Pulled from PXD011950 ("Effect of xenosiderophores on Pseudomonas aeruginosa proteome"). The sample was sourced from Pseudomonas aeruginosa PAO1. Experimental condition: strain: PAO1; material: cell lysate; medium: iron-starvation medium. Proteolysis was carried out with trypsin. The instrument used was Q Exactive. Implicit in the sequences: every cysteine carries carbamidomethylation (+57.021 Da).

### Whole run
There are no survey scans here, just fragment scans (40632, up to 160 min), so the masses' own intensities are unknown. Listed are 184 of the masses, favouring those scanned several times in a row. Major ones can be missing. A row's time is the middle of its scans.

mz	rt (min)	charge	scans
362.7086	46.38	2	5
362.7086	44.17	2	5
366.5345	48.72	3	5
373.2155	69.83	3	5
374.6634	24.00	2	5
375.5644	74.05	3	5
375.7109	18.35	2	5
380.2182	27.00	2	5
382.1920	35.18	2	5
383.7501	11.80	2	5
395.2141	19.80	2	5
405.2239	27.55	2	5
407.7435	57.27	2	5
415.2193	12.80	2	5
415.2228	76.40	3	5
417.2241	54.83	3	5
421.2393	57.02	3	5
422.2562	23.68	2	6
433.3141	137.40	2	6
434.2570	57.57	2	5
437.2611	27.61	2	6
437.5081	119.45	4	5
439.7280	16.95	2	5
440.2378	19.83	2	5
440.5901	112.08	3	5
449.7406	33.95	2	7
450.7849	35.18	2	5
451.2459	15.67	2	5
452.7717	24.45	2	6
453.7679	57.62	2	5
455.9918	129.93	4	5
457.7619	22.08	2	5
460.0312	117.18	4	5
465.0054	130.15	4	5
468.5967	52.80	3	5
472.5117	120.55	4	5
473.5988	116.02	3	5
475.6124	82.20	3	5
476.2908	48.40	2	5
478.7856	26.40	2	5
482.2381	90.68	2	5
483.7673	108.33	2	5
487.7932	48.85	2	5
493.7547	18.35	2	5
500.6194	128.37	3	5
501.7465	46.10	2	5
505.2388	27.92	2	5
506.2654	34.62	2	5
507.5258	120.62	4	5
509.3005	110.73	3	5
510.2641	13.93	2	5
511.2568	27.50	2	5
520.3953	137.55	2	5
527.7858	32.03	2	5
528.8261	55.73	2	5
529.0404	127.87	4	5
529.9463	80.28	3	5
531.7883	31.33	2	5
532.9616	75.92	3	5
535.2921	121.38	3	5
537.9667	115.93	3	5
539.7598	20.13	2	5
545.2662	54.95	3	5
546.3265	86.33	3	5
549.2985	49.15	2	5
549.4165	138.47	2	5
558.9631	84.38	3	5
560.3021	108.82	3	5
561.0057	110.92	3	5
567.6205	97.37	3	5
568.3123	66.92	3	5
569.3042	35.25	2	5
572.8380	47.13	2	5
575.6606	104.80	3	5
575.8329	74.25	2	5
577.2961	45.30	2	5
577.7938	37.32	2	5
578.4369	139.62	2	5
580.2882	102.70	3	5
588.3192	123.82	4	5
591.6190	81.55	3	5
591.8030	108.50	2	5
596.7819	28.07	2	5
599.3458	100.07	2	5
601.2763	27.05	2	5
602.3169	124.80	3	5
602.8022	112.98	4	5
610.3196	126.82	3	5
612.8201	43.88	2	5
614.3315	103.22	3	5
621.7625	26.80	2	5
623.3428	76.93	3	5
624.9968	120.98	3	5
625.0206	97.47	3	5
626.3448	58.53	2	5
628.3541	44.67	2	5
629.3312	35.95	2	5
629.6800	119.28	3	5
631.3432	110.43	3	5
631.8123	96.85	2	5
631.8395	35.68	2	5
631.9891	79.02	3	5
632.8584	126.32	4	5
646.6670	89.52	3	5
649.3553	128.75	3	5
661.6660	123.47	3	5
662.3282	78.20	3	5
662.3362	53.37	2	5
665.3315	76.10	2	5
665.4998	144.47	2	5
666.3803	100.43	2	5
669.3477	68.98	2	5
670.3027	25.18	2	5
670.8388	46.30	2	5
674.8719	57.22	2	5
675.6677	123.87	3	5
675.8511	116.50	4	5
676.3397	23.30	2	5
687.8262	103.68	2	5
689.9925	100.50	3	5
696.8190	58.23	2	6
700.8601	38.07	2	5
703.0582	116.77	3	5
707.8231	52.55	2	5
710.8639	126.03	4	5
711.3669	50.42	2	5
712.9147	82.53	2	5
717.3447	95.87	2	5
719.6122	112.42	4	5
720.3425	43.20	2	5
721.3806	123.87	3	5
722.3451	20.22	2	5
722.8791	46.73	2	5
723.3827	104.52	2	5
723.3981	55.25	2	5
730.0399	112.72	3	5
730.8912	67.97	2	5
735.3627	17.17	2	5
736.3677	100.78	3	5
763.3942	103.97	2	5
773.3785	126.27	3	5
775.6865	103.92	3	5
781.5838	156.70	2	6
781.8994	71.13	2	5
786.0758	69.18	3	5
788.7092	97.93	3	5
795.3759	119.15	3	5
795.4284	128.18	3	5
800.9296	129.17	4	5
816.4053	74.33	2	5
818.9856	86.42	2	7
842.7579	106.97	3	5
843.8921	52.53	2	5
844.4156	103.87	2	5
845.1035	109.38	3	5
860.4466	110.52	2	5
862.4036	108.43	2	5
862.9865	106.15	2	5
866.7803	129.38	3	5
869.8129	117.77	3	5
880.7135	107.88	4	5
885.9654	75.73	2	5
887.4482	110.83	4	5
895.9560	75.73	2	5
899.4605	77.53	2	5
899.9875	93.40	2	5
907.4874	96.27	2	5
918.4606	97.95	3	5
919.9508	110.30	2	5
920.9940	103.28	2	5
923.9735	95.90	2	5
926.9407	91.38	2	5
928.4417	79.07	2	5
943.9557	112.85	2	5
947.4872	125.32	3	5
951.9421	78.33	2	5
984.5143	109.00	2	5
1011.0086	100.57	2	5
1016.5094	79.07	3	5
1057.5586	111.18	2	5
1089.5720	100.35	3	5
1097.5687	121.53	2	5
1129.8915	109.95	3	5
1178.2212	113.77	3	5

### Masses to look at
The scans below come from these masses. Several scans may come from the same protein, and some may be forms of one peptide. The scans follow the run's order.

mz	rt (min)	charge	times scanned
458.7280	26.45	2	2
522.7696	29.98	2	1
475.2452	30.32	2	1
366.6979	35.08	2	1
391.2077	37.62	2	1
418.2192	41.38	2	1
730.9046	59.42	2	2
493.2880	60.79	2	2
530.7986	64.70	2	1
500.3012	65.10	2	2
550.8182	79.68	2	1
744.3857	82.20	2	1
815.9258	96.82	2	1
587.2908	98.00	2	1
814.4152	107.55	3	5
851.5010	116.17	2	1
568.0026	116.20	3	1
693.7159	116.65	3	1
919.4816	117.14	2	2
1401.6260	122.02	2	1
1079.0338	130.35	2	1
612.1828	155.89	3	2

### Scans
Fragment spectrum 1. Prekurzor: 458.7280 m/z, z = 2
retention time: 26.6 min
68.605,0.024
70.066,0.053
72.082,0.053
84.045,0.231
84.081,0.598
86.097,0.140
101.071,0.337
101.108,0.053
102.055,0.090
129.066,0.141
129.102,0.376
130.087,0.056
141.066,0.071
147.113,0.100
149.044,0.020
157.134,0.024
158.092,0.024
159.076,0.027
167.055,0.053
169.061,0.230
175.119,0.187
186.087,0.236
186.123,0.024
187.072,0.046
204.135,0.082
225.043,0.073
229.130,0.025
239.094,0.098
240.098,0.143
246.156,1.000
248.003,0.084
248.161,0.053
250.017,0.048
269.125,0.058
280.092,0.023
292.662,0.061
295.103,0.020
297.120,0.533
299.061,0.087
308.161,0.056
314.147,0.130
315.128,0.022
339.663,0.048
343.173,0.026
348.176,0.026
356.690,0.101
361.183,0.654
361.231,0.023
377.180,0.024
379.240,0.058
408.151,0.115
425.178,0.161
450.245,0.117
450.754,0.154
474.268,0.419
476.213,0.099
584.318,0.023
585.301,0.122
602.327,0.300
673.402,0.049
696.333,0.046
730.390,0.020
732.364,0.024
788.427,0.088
Peak annotations:
175.12 → y1
246.16 → y2
361.18 → y3
474.27 → y4
602.33 → y5
730.39 → y6
187.07 → b2
315.13 → b3
158.09 → y1-NH3
229.13 → y2-NH3
343.17 → y3-H2O
584.32 → y5-H2O
585.30 → y5-NH3
292.66 → y5-H2O++
356.69 → y6-H2O++
169.06 → b2-H2O
297.12 → b3-H2O
425.18 → b4-H2O
102.06 → a1
159.08 → a2
186.09 → internal GQ
314.15 → internal GQQ
84.05 → Imm-E-H2O
86.10 → Imm-L/I
101.07 → Imm-Q
Shortlist:
1. EGQQLDAR [99%]
Protein: Probable medium-chain acyl-CoA ligase (PA3924, Q9HX89)

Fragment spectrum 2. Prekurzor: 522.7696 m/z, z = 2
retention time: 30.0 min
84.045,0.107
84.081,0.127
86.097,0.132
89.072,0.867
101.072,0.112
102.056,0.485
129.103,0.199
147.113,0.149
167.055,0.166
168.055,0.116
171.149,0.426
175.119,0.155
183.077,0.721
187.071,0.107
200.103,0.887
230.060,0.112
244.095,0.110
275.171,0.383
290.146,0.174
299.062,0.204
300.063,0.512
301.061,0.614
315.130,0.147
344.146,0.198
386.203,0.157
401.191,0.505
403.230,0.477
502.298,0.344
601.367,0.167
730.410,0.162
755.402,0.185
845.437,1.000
Peak annotations:
147.11 → y1
275.17 → y3
403.23 → y4
502.30 → y5
601.37 → y6
730.41 → y7
845.44 → y8
200.10 → b2
315.13 → b3
129.10 → y1-H2O
386.20 → y4-NH3
183.08 → b2-NH3
244.10 → internal QD
344.15 → internal DEV
84.05 → Imm-E-H2O
84.08 → Imm-K-NH3
101.07 → Imm-Q
102.06 → Imm-E
Shortlist:
1. AQDEVVQAGK [99%]
Protein: C4-dicarboxylate transport sensor protein DctB (dctB, Q9HU20)

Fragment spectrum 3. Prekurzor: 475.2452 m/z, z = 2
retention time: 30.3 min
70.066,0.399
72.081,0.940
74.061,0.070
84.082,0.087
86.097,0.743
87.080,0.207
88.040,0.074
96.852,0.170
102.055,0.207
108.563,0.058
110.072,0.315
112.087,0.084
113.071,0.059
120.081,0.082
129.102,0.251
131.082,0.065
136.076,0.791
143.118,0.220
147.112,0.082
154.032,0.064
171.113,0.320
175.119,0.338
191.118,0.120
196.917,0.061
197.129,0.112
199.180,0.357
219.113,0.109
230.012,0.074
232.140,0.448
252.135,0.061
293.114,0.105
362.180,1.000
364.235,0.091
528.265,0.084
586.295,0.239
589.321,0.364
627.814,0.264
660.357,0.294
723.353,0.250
Peak annotations: none
Shortlist: not identified

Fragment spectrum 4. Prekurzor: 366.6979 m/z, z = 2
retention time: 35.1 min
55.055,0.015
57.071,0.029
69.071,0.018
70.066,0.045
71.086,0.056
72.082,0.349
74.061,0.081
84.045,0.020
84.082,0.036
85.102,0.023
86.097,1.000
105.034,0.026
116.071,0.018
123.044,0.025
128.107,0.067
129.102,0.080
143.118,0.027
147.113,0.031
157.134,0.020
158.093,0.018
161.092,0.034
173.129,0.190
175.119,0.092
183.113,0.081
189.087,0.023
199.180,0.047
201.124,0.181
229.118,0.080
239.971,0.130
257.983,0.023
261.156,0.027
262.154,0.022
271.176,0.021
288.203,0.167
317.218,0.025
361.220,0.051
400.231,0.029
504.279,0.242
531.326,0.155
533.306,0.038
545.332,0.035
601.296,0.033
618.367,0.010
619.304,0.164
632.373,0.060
Peak annotations: none
Shortlist: none found

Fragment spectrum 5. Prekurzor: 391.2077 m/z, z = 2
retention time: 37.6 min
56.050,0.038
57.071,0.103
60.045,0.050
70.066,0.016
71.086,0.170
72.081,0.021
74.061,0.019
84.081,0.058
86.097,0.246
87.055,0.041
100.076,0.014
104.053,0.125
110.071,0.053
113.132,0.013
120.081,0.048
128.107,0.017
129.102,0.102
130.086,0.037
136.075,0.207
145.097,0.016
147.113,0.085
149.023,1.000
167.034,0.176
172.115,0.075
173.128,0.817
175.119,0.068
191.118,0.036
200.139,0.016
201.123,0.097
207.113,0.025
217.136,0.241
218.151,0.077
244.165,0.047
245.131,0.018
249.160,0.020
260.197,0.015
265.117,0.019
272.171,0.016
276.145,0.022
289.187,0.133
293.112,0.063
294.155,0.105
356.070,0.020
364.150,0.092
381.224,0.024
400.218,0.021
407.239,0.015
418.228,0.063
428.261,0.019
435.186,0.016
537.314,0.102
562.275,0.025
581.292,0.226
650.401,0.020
Peak annotations:
147.11 → y1
218.15 → y2
289.19 → y3
418.23 → y4
581.29 → y5
201.12 → b2
129.10 → y1-H2O
130.09 → y1-NH3
200.14 → y2-H2O
400.22 → y4-H2O
60.05 → a1
173.13 → a2
364.15 → internal YEA
435.19 → internal YEAA
84.08 → Imm-K-NH3
86.10 → Imm-L/I
136.08 → Imm-Y
Shortlist:
1. SLYEAAK [99%]
Protein: Probable medium-chain acyl-CoA ligase (PA3924, Q9HX89)

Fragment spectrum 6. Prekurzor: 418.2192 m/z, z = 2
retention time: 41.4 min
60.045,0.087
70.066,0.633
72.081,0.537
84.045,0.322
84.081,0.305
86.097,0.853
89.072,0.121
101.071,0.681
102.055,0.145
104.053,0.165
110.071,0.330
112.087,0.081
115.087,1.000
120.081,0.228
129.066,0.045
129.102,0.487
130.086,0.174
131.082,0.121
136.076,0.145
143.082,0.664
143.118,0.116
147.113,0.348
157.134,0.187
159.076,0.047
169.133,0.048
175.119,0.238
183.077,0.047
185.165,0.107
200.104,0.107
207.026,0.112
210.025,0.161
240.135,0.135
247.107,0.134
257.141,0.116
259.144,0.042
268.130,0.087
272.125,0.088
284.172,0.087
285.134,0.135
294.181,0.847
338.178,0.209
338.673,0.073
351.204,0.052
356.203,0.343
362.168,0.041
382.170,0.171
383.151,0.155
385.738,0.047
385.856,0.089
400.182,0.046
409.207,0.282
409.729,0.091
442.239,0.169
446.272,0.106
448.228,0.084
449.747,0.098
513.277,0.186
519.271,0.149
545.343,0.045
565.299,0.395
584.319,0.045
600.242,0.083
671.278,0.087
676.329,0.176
Peak annotations:
147.11 → y1
294.18 → y2
409.21 → y3
565.30 → y5
143.08 → b2
129.10 → y1-H2O
130.09 → y1-NH3
676.33 → y6-NH3
338.18 → y6-H2O++
115.09 → a2
272.13 → internal GVD
400.18 → internal QGVD
72.08 → Imm-V
84.05 → Imm-Q-NH3
84.08 → Imm-K-NH3
101.07 → Imm-Q
120.08 → Imm-F
Shortlist:
1. AAQGVDFK [99%]
Protein: Probable medium-chain acyl-CoA ligase (PA3924, Q9HX89)

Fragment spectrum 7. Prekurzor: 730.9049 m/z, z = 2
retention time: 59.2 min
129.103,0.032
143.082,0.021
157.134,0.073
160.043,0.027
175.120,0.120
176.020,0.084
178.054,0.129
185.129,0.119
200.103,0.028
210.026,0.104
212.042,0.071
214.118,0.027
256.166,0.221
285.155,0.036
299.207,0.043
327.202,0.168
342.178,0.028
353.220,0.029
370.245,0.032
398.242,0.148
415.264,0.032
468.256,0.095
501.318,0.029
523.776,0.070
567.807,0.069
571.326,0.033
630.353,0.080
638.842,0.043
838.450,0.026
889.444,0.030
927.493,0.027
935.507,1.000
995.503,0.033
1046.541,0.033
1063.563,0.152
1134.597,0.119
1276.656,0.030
Peak annotations:
175.12 → y1
501.32 → y5
630.35 → y6
838.45 → y8
935.51 → y9
468.26 → y9++
1063.56 → y10
1134.60 → y11
567.81 → y11++
1276.66 → y13
638.84 → y13++
185.13 → b2
256.17 → b3
327.20 → b4
398.24 → b5
1046.54 → y10-NH3
523.78 → y10-NH3++
157.13 → a2
299.21 → a4
370.25 → a5
143.08 → internal AA
200.10 → internal AQ
214.12 → internal AAA
342.18 → internal AAAQ
Shortlist:
1. ALAAAQPAHEALAAR [99%]
Protein: Regulatory protein PcrH (pcrH, Q9I325)

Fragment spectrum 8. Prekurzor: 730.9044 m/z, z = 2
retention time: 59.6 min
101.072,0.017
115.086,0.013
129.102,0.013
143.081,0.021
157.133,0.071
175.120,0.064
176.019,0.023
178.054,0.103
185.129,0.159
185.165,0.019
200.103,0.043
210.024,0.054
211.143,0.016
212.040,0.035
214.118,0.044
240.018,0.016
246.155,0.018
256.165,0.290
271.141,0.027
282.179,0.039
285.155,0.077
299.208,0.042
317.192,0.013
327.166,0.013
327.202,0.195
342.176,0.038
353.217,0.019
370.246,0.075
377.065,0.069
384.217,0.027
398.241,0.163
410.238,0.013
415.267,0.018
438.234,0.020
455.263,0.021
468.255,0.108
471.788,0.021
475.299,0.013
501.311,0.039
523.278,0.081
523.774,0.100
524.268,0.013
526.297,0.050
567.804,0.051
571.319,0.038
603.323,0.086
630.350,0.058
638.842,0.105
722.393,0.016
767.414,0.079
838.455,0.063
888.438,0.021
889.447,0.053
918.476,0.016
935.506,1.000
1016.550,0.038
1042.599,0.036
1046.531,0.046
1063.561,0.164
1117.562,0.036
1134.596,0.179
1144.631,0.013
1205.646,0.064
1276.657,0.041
Same precursor as scan 7 and at about the same time. The peaks in common include scan 7's y8, y9, y9++, y10, y11, y11++, y13 and y13++.
Peak annotations:
175.12 → y1
246.16 → y2
317.19 → y3
501.31 → y5
630.35 → y6
767.41 → y7
384.22 → y7++
838.46 → y8
935.51 → y9
468.26 → y9++
1063.56 → y10
1134.60 → y11
567.80 → y11++
1205.65 → y12
603.32 → y12++
1276.66 → y13
638.84 → y13++
185.13 → b2
256.17 → b3
327.20 → b4
398.24 → b5
526.30 → b6
918.48 → y9-NH3
1046.53 → y10-NH3
523.28 → y10-H2O++
523.77 → y10-NH3++
1117.56 → y11-NH3
157.13 → a2
299.21 → a4
370.25 → a5
722.39 → p-NH3++
115.09 → internal AA-CO
143.08 → internal AA
200.10 → internal AQ
214.12 → internal AAA
271.14 → internal AAQ
342.18 → internal AAAQ
101.07 → Imm-Q
Shortlist:
1. ALAAAQPAHEALAAR [99%]
Protein: Regulatory protein PcrH (pcrH, Q9I325)

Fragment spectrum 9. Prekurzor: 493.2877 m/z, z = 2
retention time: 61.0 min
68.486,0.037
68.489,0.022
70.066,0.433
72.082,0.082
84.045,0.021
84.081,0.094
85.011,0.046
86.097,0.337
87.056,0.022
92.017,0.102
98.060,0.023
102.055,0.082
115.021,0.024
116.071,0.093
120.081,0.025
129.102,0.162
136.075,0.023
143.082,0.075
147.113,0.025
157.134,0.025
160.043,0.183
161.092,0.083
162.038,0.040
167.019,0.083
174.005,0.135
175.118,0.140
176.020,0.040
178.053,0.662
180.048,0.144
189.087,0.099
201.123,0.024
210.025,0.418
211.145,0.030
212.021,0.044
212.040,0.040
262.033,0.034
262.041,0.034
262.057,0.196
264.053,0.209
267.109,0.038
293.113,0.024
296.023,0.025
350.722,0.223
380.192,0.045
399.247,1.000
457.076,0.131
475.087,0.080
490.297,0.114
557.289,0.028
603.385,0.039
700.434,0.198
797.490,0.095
Peak annotations:
175.12 → y1
490.30 → y4
603.39 → y5
700.43 → y6
350.72 → y6++
797.49 → y7
399.25 → y7++
189.09 → b2
161.09 → a2
211.15 → internal PI
70.07 → Imm-P
86.10 → Imm-L/I
Shortlist:
1. STPPITITR [99%]
Protein: Nucleoside diphosphate kinase regulator (rnk, Q9HTS6)

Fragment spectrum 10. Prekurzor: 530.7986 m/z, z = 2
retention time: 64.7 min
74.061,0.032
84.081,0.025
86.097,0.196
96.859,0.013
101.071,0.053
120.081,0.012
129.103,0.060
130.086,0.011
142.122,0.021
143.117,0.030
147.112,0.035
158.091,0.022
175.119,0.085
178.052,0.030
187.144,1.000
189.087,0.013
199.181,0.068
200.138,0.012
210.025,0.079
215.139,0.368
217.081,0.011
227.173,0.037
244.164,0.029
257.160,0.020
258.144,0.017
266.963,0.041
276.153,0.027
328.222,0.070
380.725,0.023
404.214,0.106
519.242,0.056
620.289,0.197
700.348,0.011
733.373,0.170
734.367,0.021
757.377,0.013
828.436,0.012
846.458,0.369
Peak annotations:
147.11 → y1
276.15 → y2
404.21 → y4
519.24 → y5
620.29 → y6
733.37 → y7
846.46 → y8
215.14 → b2
328.22 → b3
129.10 → y1-H2O
130.09 → y1-NH3
258.14 → y2-H2O
74.06 → a1
187.14 → a2
189.09 → internal TD-CO
199.18 → internal IL-CO
217.08 → internal TD
227.17 → internal IL
84.08 → Imm-K-NH3
86.10 → Imm-L/I
Shortlist:
1. TILLTDGAEK [99%]
Protein: Probable medium-chain acyl-CoA ligase (PA3924, Q9HX89)

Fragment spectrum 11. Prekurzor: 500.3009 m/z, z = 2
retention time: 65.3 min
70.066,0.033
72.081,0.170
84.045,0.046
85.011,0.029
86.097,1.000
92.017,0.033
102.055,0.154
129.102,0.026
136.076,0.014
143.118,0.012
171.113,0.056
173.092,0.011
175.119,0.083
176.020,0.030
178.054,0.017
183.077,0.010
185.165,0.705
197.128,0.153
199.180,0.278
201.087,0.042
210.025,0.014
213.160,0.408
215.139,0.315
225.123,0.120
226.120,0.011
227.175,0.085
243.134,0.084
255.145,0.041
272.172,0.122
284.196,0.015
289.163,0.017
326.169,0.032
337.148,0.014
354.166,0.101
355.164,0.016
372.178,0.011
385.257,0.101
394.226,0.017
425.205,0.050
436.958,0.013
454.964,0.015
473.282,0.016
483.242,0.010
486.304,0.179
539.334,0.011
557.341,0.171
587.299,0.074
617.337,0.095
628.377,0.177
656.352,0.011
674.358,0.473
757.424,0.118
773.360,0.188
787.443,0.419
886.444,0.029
Peak annotations:
175.12 → y1
289.16 → y2
473.28 → y4
617.34 → y6
674.36 → y7
787.44 → y8
394.23 → y8++
213.16 → b2
656.35 → y7-H2O
185.17 → a2
143.12 → internal IG-CO
171.11 → internal IG
199.18 → internal II-CO
227.18 → internal II
284.20 → internal IIG
72.08 → Imm-V
86.10 → Imm-L/I
Shortlist:
1. VIIGGSALNR [99%]
Protein: Probable medium-chain acyl-CoA ligase (PA3924, Q9HX89)

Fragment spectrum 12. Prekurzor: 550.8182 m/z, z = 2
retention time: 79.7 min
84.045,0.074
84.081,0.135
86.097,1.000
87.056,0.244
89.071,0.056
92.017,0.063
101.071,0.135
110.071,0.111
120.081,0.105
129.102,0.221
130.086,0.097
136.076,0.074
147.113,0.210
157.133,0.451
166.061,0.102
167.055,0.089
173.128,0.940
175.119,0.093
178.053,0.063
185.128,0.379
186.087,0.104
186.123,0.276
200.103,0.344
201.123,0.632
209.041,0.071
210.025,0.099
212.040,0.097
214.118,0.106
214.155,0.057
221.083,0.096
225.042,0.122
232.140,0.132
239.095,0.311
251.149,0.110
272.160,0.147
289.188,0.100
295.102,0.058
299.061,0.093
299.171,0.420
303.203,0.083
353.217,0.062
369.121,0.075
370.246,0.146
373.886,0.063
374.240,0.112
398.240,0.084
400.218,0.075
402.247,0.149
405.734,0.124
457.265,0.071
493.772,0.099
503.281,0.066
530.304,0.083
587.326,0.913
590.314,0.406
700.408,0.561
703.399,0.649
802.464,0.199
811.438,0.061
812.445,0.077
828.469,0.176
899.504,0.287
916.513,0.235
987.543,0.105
Peak annotations:
147.11 → y1
303.20 → y3
374.24 → y4
503.28 → y5
590.31 → y6
703.40 → y7
802.46 → y8
916.51 → y9
987.54 → y10
185.13 → b2
299.17 → b3
398.24 → b4
129.10 → y1-H2O
130.09 → y1-NH3
157.13 → a2
370.25 → a4
84.05 → Imm-E-H2O
84.08 → Imm-K-NH3
86.10 → Imm-L/I
87.06 → Imm-N
Shortlist:
1. LANVLSEAGVK [99%]
Protein: Probable medium-chain acyl-CoA ligase (PA3924, Q9HX89)

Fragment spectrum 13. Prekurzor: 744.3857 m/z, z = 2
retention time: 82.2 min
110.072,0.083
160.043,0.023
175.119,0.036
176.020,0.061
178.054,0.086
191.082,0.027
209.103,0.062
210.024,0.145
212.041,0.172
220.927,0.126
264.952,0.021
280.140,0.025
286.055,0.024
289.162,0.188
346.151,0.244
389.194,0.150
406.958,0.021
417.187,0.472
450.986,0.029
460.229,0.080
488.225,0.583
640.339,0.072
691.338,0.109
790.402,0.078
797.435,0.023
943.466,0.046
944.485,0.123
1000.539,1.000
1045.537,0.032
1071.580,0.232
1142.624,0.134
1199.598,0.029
Peak annotations:
175.12 → y1
289.16 → y2
691.34 → y6
790.40 → y7
1000.54 → y9
1071.58 → y10
1142.62 → y11
640.34 → y12++
346.15 → b3
417.19 → b4
488.23 → b5
797.44 → b8
1199.60 → b12
191.08 → b2-H2O
389.19 → a4
460.23 → a5
209.10 → internal HA
280.14 → internal HAA
110.07 → Imm-H
Shortlist:
1. [Gln->pyro-Glu]-QPHAAPLVSSLDNR [99%]
Protein: Polyphosphate:AMP phosphotransferase (PA3455, Q9HYF1)

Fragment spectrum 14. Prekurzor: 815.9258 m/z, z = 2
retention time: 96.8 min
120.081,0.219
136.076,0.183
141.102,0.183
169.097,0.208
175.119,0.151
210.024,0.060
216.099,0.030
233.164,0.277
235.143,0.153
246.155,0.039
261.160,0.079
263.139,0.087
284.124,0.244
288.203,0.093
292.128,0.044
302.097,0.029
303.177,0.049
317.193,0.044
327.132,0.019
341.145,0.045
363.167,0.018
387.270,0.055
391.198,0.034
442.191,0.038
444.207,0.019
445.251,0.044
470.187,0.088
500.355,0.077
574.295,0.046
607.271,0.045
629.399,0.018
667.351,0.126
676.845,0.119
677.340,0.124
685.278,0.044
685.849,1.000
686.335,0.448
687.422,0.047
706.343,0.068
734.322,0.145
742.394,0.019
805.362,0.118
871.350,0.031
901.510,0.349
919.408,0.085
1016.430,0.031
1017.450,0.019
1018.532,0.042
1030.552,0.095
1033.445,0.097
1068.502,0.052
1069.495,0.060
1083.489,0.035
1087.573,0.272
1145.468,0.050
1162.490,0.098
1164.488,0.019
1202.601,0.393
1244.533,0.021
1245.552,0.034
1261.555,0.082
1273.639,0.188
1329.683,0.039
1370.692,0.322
Peak annotations:
175.12 → y1
288.20 → y2
387.27 → y3
500.36 → y4
629.40 → y5
901.51 → y8
1030.55 → y9
1087.57 → y10
1202.60 → y11
1273.64 → y12
1370.69 → y13
685.85 → y13++
742.39 → y14++
261.16 → b2
676.85 → y13-H2O++
677.34 → y13-NH3++
233.16 → a2
141.10 → internal PA-CO
169.10 → internal PA
216.10 → internal SQ
284.12 → internal PAD
302.10 → internal DGE
341.15 → internal PADG
470.19 → internal PADGE
120.08 → Imm-F
Shortlist:
1. FLPADGESQGELVLR [99%]
Protein: Probable medium-chain acyl-CoA ligase (PA3924, Q9HX89)

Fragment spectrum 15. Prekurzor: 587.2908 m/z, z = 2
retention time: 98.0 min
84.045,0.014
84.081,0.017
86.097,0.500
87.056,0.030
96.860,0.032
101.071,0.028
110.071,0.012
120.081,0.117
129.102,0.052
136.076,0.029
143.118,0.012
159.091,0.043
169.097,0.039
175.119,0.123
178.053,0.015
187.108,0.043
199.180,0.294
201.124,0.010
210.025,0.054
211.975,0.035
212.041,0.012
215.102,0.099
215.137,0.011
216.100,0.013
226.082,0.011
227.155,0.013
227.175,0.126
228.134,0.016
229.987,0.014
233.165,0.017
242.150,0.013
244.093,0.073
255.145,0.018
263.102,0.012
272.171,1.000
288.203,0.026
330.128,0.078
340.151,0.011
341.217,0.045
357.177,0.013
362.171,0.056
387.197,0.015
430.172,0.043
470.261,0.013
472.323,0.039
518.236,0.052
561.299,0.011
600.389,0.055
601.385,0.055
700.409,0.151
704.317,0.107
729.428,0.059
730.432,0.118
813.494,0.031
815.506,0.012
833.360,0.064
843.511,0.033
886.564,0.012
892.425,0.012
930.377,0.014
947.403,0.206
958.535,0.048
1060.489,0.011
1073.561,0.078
Peak annotations:
175.12 → y1
272.17 → y2
387.20 → y3
518.24 → y4
704.32 → y5
833.36 → y6
947.40 → y7
1060.49 → y8
227.18 → b2
341.22 → b3
470.26 → b4
255.15 → y2-NH3
930.38 → y7-NH3
199.18 → a2
226.08 → internal NE-H2O
228.13 → internal LN
244.09 → internal NE
357.18 → internal LNE
430.17 → internal NEW
84.05 → Imm-E-H2O
86.10 → Imm-L/I
87.06 → Imm-N
159.09 → Imm-W
Shortlist:
1. LLNEWMDPR [99%]
Protein: Polyphosphate:AMP phosphotransferase (PA3455, Q9HYF1)

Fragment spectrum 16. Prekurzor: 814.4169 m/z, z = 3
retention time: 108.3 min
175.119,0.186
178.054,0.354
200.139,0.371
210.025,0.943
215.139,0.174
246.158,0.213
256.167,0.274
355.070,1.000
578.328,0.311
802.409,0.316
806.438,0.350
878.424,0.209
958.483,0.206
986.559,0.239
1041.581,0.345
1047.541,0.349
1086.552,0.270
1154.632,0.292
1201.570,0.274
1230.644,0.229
Peak annotations: none
Shortlist: unknown

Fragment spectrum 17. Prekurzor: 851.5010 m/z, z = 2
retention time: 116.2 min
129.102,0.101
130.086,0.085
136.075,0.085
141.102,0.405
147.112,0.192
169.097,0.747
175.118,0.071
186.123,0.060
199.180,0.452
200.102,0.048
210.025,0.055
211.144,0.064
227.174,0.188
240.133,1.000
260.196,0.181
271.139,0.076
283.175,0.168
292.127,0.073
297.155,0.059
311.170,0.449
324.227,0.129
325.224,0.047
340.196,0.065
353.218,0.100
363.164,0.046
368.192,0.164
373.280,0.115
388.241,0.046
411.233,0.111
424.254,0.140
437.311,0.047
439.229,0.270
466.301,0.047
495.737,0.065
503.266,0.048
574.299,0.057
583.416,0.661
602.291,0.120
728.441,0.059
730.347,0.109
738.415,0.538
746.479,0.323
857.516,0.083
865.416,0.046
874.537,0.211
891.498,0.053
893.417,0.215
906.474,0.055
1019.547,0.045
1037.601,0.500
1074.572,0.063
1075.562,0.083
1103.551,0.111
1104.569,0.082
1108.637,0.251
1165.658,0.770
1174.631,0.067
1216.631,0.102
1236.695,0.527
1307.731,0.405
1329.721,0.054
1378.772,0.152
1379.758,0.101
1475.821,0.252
Peak annotations:
147.11 → y1
260.20 → y2
373.28 → y3
583.42 → y5
746.48 → y6
874.54 → y7
1037.60 → y8
1108.64 → y9
1165.66 → y10
1236.70 → y11
1307.73 → y12
1378.77 → y13
1475.82 → y14
738.42 → y14++
227.17 → b2
324.23 → b3
466.30 → b5
1216.63 → b12
1329.72 → b13
129.10 → y1-H2O
130.09 → y1-NH3
857.52 → y7-NH3
199.18 → a2
141.10 → internal PA-CO
169.10 → internal PA
200.10 → internal AAG
211.14 → internal IP
240.13 → internal PAA
271.14 → internal AAAG
292.13 → internal YQ
311.17 → internal PAAA
353.22 → internal IPAA
363.16 → internal AYQ
368.19 → internal PAAAG
437.31 → internal PLLI
439.23 → internal PAAAGA
136.08 → Imm-Y
Shortlist:
1. LIPAAAGAYQYPLLIK [99%]
Protein: Probable medium-chain acyl-CoA ligase (PA3924, Q9HX89)

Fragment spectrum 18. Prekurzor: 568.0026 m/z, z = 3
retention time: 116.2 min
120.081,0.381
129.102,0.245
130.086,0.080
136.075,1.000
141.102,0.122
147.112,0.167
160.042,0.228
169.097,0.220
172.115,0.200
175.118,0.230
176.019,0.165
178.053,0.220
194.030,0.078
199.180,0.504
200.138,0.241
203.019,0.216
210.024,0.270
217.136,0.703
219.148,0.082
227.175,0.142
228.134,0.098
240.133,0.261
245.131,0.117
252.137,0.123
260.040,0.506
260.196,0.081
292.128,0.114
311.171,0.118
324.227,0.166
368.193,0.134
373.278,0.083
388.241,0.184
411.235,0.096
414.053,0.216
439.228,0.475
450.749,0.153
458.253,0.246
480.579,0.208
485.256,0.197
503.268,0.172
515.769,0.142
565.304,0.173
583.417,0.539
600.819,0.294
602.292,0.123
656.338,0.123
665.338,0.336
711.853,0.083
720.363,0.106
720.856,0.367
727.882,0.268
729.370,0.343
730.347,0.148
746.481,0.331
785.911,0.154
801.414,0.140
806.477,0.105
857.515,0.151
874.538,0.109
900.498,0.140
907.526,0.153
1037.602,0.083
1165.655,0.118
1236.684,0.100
The same neutral mass as scan 17, at another charge and at about the same time. Shared peaks include that scan's y2, y3, y5, y6, y7, y8, y10 and y11.
Peak annotations:
147.11 → y1
260.20 → y2
373.28 → y3
583.42 → y5
746.48 → y6
874.54 → y7
1037.60 → y8
1165.66 → y10
1236.68 → y11
227.18 → b2
324.23 → b3
129.10 → y1-H2O
130.09 → y1-NH3
857.52 → y7-NH3
199.18 → a2
240.13 → internal PAA
292.13 → internal GAY
311.17 → internal PAAA
368.19 → internal PAAAG
439.23 → internal PAAAGA
136.08 → Imm-Y
Shortlist:
1. LIPAAAGAYQYPLLIK [99%]
Protein: Probable medium-chain acyl-CoA ligase (PA3924, Q9HX89)

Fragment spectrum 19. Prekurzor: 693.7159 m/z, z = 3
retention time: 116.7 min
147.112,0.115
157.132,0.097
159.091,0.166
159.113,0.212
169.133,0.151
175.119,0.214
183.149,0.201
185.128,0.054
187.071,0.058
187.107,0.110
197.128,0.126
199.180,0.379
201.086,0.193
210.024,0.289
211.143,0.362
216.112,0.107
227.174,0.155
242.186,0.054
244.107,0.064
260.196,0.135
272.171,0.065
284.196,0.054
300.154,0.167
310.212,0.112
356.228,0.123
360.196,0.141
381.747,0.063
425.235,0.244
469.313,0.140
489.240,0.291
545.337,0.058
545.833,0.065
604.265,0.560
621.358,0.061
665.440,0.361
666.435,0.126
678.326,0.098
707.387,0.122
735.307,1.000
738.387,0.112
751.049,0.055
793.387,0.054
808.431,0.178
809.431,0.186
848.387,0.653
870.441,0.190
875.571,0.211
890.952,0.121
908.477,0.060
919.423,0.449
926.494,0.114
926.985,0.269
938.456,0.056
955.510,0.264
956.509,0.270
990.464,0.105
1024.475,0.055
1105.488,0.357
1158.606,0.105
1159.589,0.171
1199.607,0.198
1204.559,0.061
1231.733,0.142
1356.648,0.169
Peak annotations:
175.12 → y1
360.20 → y3
489.24 → y4
604.27 → y5
735.31 → y6
848.39 → y7
919.42 → y8
990.46 → y9
1105.49 → y10
1204.56 → y11
242.19 → b2
469.31 → b5
665.44 → b7
381.75 → b8++
875.57 → b9
545.34 → b11++
1231.73 → b13
157.13 → internal AI-CO
169.13 → internal VP-CO
183.15 → internal PL-CO
185.13 → internal AI
187.07 → internal DA
197.13 → internal VP
211.14 → internal PL
310.21 → internal VPL
356.23 → internal KAGV
425.24 → internal PLVD
621.36 → internal PVPLVD
Shortlist:
1. IKAGVPVPLVDAAIMDEQGR [99%]
Protein: Probable medium-chain acyl-CoA ligase (PA3924, Q9HX89)

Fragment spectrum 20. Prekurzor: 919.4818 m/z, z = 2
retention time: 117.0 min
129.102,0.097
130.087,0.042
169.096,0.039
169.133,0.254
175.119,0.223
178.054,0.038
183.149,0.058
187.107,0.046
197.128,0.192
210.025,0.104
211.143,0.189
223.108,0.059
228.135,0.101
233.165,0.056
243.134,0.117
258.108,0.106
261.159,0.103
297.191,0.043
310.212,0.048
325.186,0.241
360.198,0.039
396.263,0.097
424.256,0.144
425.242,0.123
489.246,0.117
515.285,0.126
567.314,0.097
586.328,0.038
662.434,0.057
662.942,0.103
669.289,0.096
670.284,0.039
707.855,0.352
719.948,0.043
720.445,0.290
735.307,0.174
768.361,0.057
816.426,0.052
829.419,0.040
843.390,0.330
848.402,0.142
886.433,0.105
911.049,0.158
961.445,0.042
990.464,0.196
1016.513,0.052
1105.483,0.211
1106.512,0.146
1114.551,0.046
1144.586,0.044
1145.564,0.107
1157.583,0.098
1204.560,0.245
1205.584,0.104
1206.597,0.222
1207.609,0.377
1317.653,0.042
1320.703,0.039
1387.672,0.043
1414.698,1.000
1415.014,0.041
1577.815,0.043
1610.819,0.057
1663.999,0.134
Relative to scan 19, this peptide measures about 241.18 Da lighter. Recurring here: that scan's y1, y3, y4, y6, y7, y9, y10 and y11. Shifted by that mass: scan 19's b5 to 228.14 (b3 here), b7 to 424.26 (b5 here).
Peak annotations:
175.12 → y1
360.20 → y3
489.25 → y4
735.31 → y6
848.40 → y7
990.46 → y9
1105.48 → y10
1204.56 → y11
1317.65 → y12
1414.70 → y13
707.86 → y13++
1610.82 → y15
228.14 → b3
325.19 → b4
424.26 → b5
297.19 → a4
396.26 → a5
258.11 → internal DAA
310.21 → internal VPL
425.24 → internal PLVD
567.31 → internal PLVDAA
Shortlist:
1. AGVPVPLVDAAIMDEQGR [99%]
Protein: Probable medium-chain acyl-CoA ligase (PA3924, Q9HX89)

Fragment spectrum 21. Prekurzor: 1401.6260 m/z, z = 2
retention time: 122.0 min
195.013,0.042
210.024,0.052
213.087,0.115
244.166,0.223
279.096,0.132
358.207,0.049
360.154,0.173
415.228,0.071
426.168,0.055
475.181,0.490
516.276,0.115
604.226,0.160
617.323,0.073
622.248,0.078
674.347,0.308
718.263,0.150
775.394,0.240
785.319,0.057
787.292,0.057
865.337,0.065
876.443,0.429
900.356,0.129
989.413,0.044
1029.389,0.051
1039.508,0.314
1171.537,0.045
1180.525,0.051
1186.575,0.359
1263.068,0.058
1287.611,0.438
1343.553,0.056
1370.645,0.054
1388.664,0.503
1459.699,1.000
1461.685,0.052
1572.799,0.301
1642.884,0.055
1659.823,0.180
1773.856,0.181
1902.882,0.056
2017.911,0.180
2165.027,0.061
Peak annotations:
244.17 → y2
358.21 → y3
415.23 → y4
516.28 → y5
617.32 → y6
674.35 → y7
775.39 → y8
876.44 → y9
1039.51 → y10
1186.58 → y11
1287.61 → y12
1388.66 → y13
1459.70 → y14
1572.80 → y15
1659.82 → y16
1773.86 → y17
1902.88 → y18
2017.91 → y19
2165.03 → y20
279.10 → b2
426.17 → b3
785.32 → b6
900.36 → b7
1029.39 → b8
1343.55 → b11
1370.65 → y13-H2O
1180.53 → y22-NH3++
213.09 → internal PD
360.15 → internal DFP
475.18 → internal DFPD
604.23 → internal PDFDE
718.26 → internal PDFDEN
Shortlist:
1. YDFPDFDENSIATTFYTTGTTGNPK [99%]
Protein: Probable medium-chain acyl-CoA ligase (PA3924, Q9HX89)

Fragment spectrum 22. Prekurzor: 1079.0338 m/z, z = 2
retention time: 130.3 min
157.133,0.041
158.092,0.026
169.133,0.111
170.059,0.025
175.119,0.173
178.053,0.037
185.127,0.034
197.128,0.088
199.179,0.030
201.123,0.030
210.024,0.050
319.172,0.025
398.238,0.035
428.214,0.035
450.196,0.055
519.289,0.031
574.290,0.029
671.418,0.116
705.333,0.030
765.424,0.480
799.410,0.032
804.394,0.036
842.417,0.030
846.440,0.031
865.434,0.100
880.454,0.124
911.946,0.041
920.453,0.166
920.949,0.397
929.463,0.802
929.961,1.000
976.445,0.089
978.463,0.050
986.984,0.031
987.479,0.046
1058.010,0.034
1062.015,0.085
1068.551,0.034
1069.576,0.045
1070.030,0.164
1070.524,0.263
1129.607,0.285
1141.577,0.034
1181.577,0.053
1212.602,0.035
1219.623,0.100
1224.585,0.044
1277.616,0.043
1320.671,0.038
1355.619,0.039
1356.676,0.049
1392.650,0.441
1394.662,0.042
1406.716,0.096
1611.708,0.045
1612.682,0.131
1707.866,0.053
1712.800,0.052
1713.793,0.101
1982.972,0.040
Peak annotations: none
Shortlist: no peptide assigned

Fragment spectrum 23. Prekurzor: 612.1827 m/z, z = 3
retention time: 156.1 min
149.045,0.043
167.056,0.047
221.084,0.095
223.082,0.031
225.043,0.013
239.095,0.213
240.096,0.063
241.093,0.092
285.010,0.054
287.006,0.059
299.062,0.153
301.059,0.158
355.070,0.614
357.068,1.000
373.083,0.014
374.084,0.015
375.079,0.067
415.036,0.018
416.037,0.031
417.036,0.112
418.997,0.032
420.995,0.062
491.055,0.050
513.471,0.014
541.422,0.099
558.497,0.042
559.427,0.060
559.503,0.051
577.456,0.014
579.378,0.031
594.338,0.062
Peak annotations: none
Shortlist: no reliable match

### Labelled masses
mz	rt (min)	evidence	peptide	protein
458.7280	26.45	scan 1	EGQQLDAR	Probable medium-chain acyl-CoA ligase (Q9HX89)
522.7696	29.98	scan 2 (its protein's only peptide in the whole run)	AQDEVVQAGK	dctB (rests on one peptide)
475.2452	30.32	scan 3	unknown	-
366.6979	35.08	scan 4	unknown	-
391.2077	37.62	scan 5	SLYEAAK	Probable medium-chain acyl-CoA ligase (Q9HX89)
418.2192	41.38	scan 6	AAQGVDFK	Probable medium-chain acyl-CoA ligase (Q9HX89)
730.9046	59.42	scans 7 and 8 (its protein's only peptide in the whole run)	ALAAAQPAHEALAAR	pcrH (rests on one peptide)
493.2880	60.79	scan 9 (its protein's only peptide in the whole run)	STPPITITR	rnk (rests on one peptide)
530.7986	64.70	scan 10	TILLTDGAEK	Probable medium-chain acyl-CoA ligase (Q9HX89)
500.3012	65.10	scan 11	VIIGGSALNR	Probable medium-chain acyl-CoA ligase (Q9HX89)
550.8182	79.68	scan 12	LANVLSEAGVK	Probable medium-chain acyl-CoA ligase (Q9HX89)
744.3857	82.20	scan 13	[Gln->pyro-Glu]-QPHAAPLVSSLDNR	PA3455
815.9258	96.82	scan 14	FLPADGESQGELVLR	Probable medium-chain acyl-CoA ligase (Q9HX89)
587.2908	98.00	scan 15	LLNEWMDPR	PA3455
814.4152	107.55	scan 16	unknown	-
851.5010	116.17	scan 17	LIPAAAGAYQYPLLIK	Probable medium-chain acyl-CoA ligase (Q9HX89)
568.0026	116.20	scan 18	LIPAAAGAYQYPLLIK	Probable medium-chain acyl-CoA ligase (Q9HX89)
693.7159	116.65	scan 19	IKAGVPVPLVDAAIMDEQGR	Probable medium-chain acyl-CoA ligase (Q9HX89)
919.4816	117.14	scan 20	AGVPVPLVDAAIMDEQGR	Probable medium-chain acyl-CoA ligase (Q9HX89)
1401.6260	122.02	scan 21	YDFPDFDENSIATTFYTTGTTGNPK	Probable medium-chain acyl-CoA ligase (Q9HX89)
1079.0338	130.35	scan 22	unknown	-
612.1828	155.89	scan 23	unknown	-

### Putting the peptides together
- Scans 1, 5, 6, 10, 11, 12, 14, 17, 18, 19, 20 and 21: 11 peptides of Probable medium-chain acyl-CoA ligase (PA3924, Q9HX89). These scans cover residues 6-21, 56-66, 142-151, 173-197, 295-302, 306-322, 363-397 and 492-499 of its 560 residues.
- Scans 13 and 15: 2 peptides of Polyphosphate:AMP phosphotransferase (PA3455, Q9HYF1). These scans cover residues 60-68 and 244-257 of its 496 residues.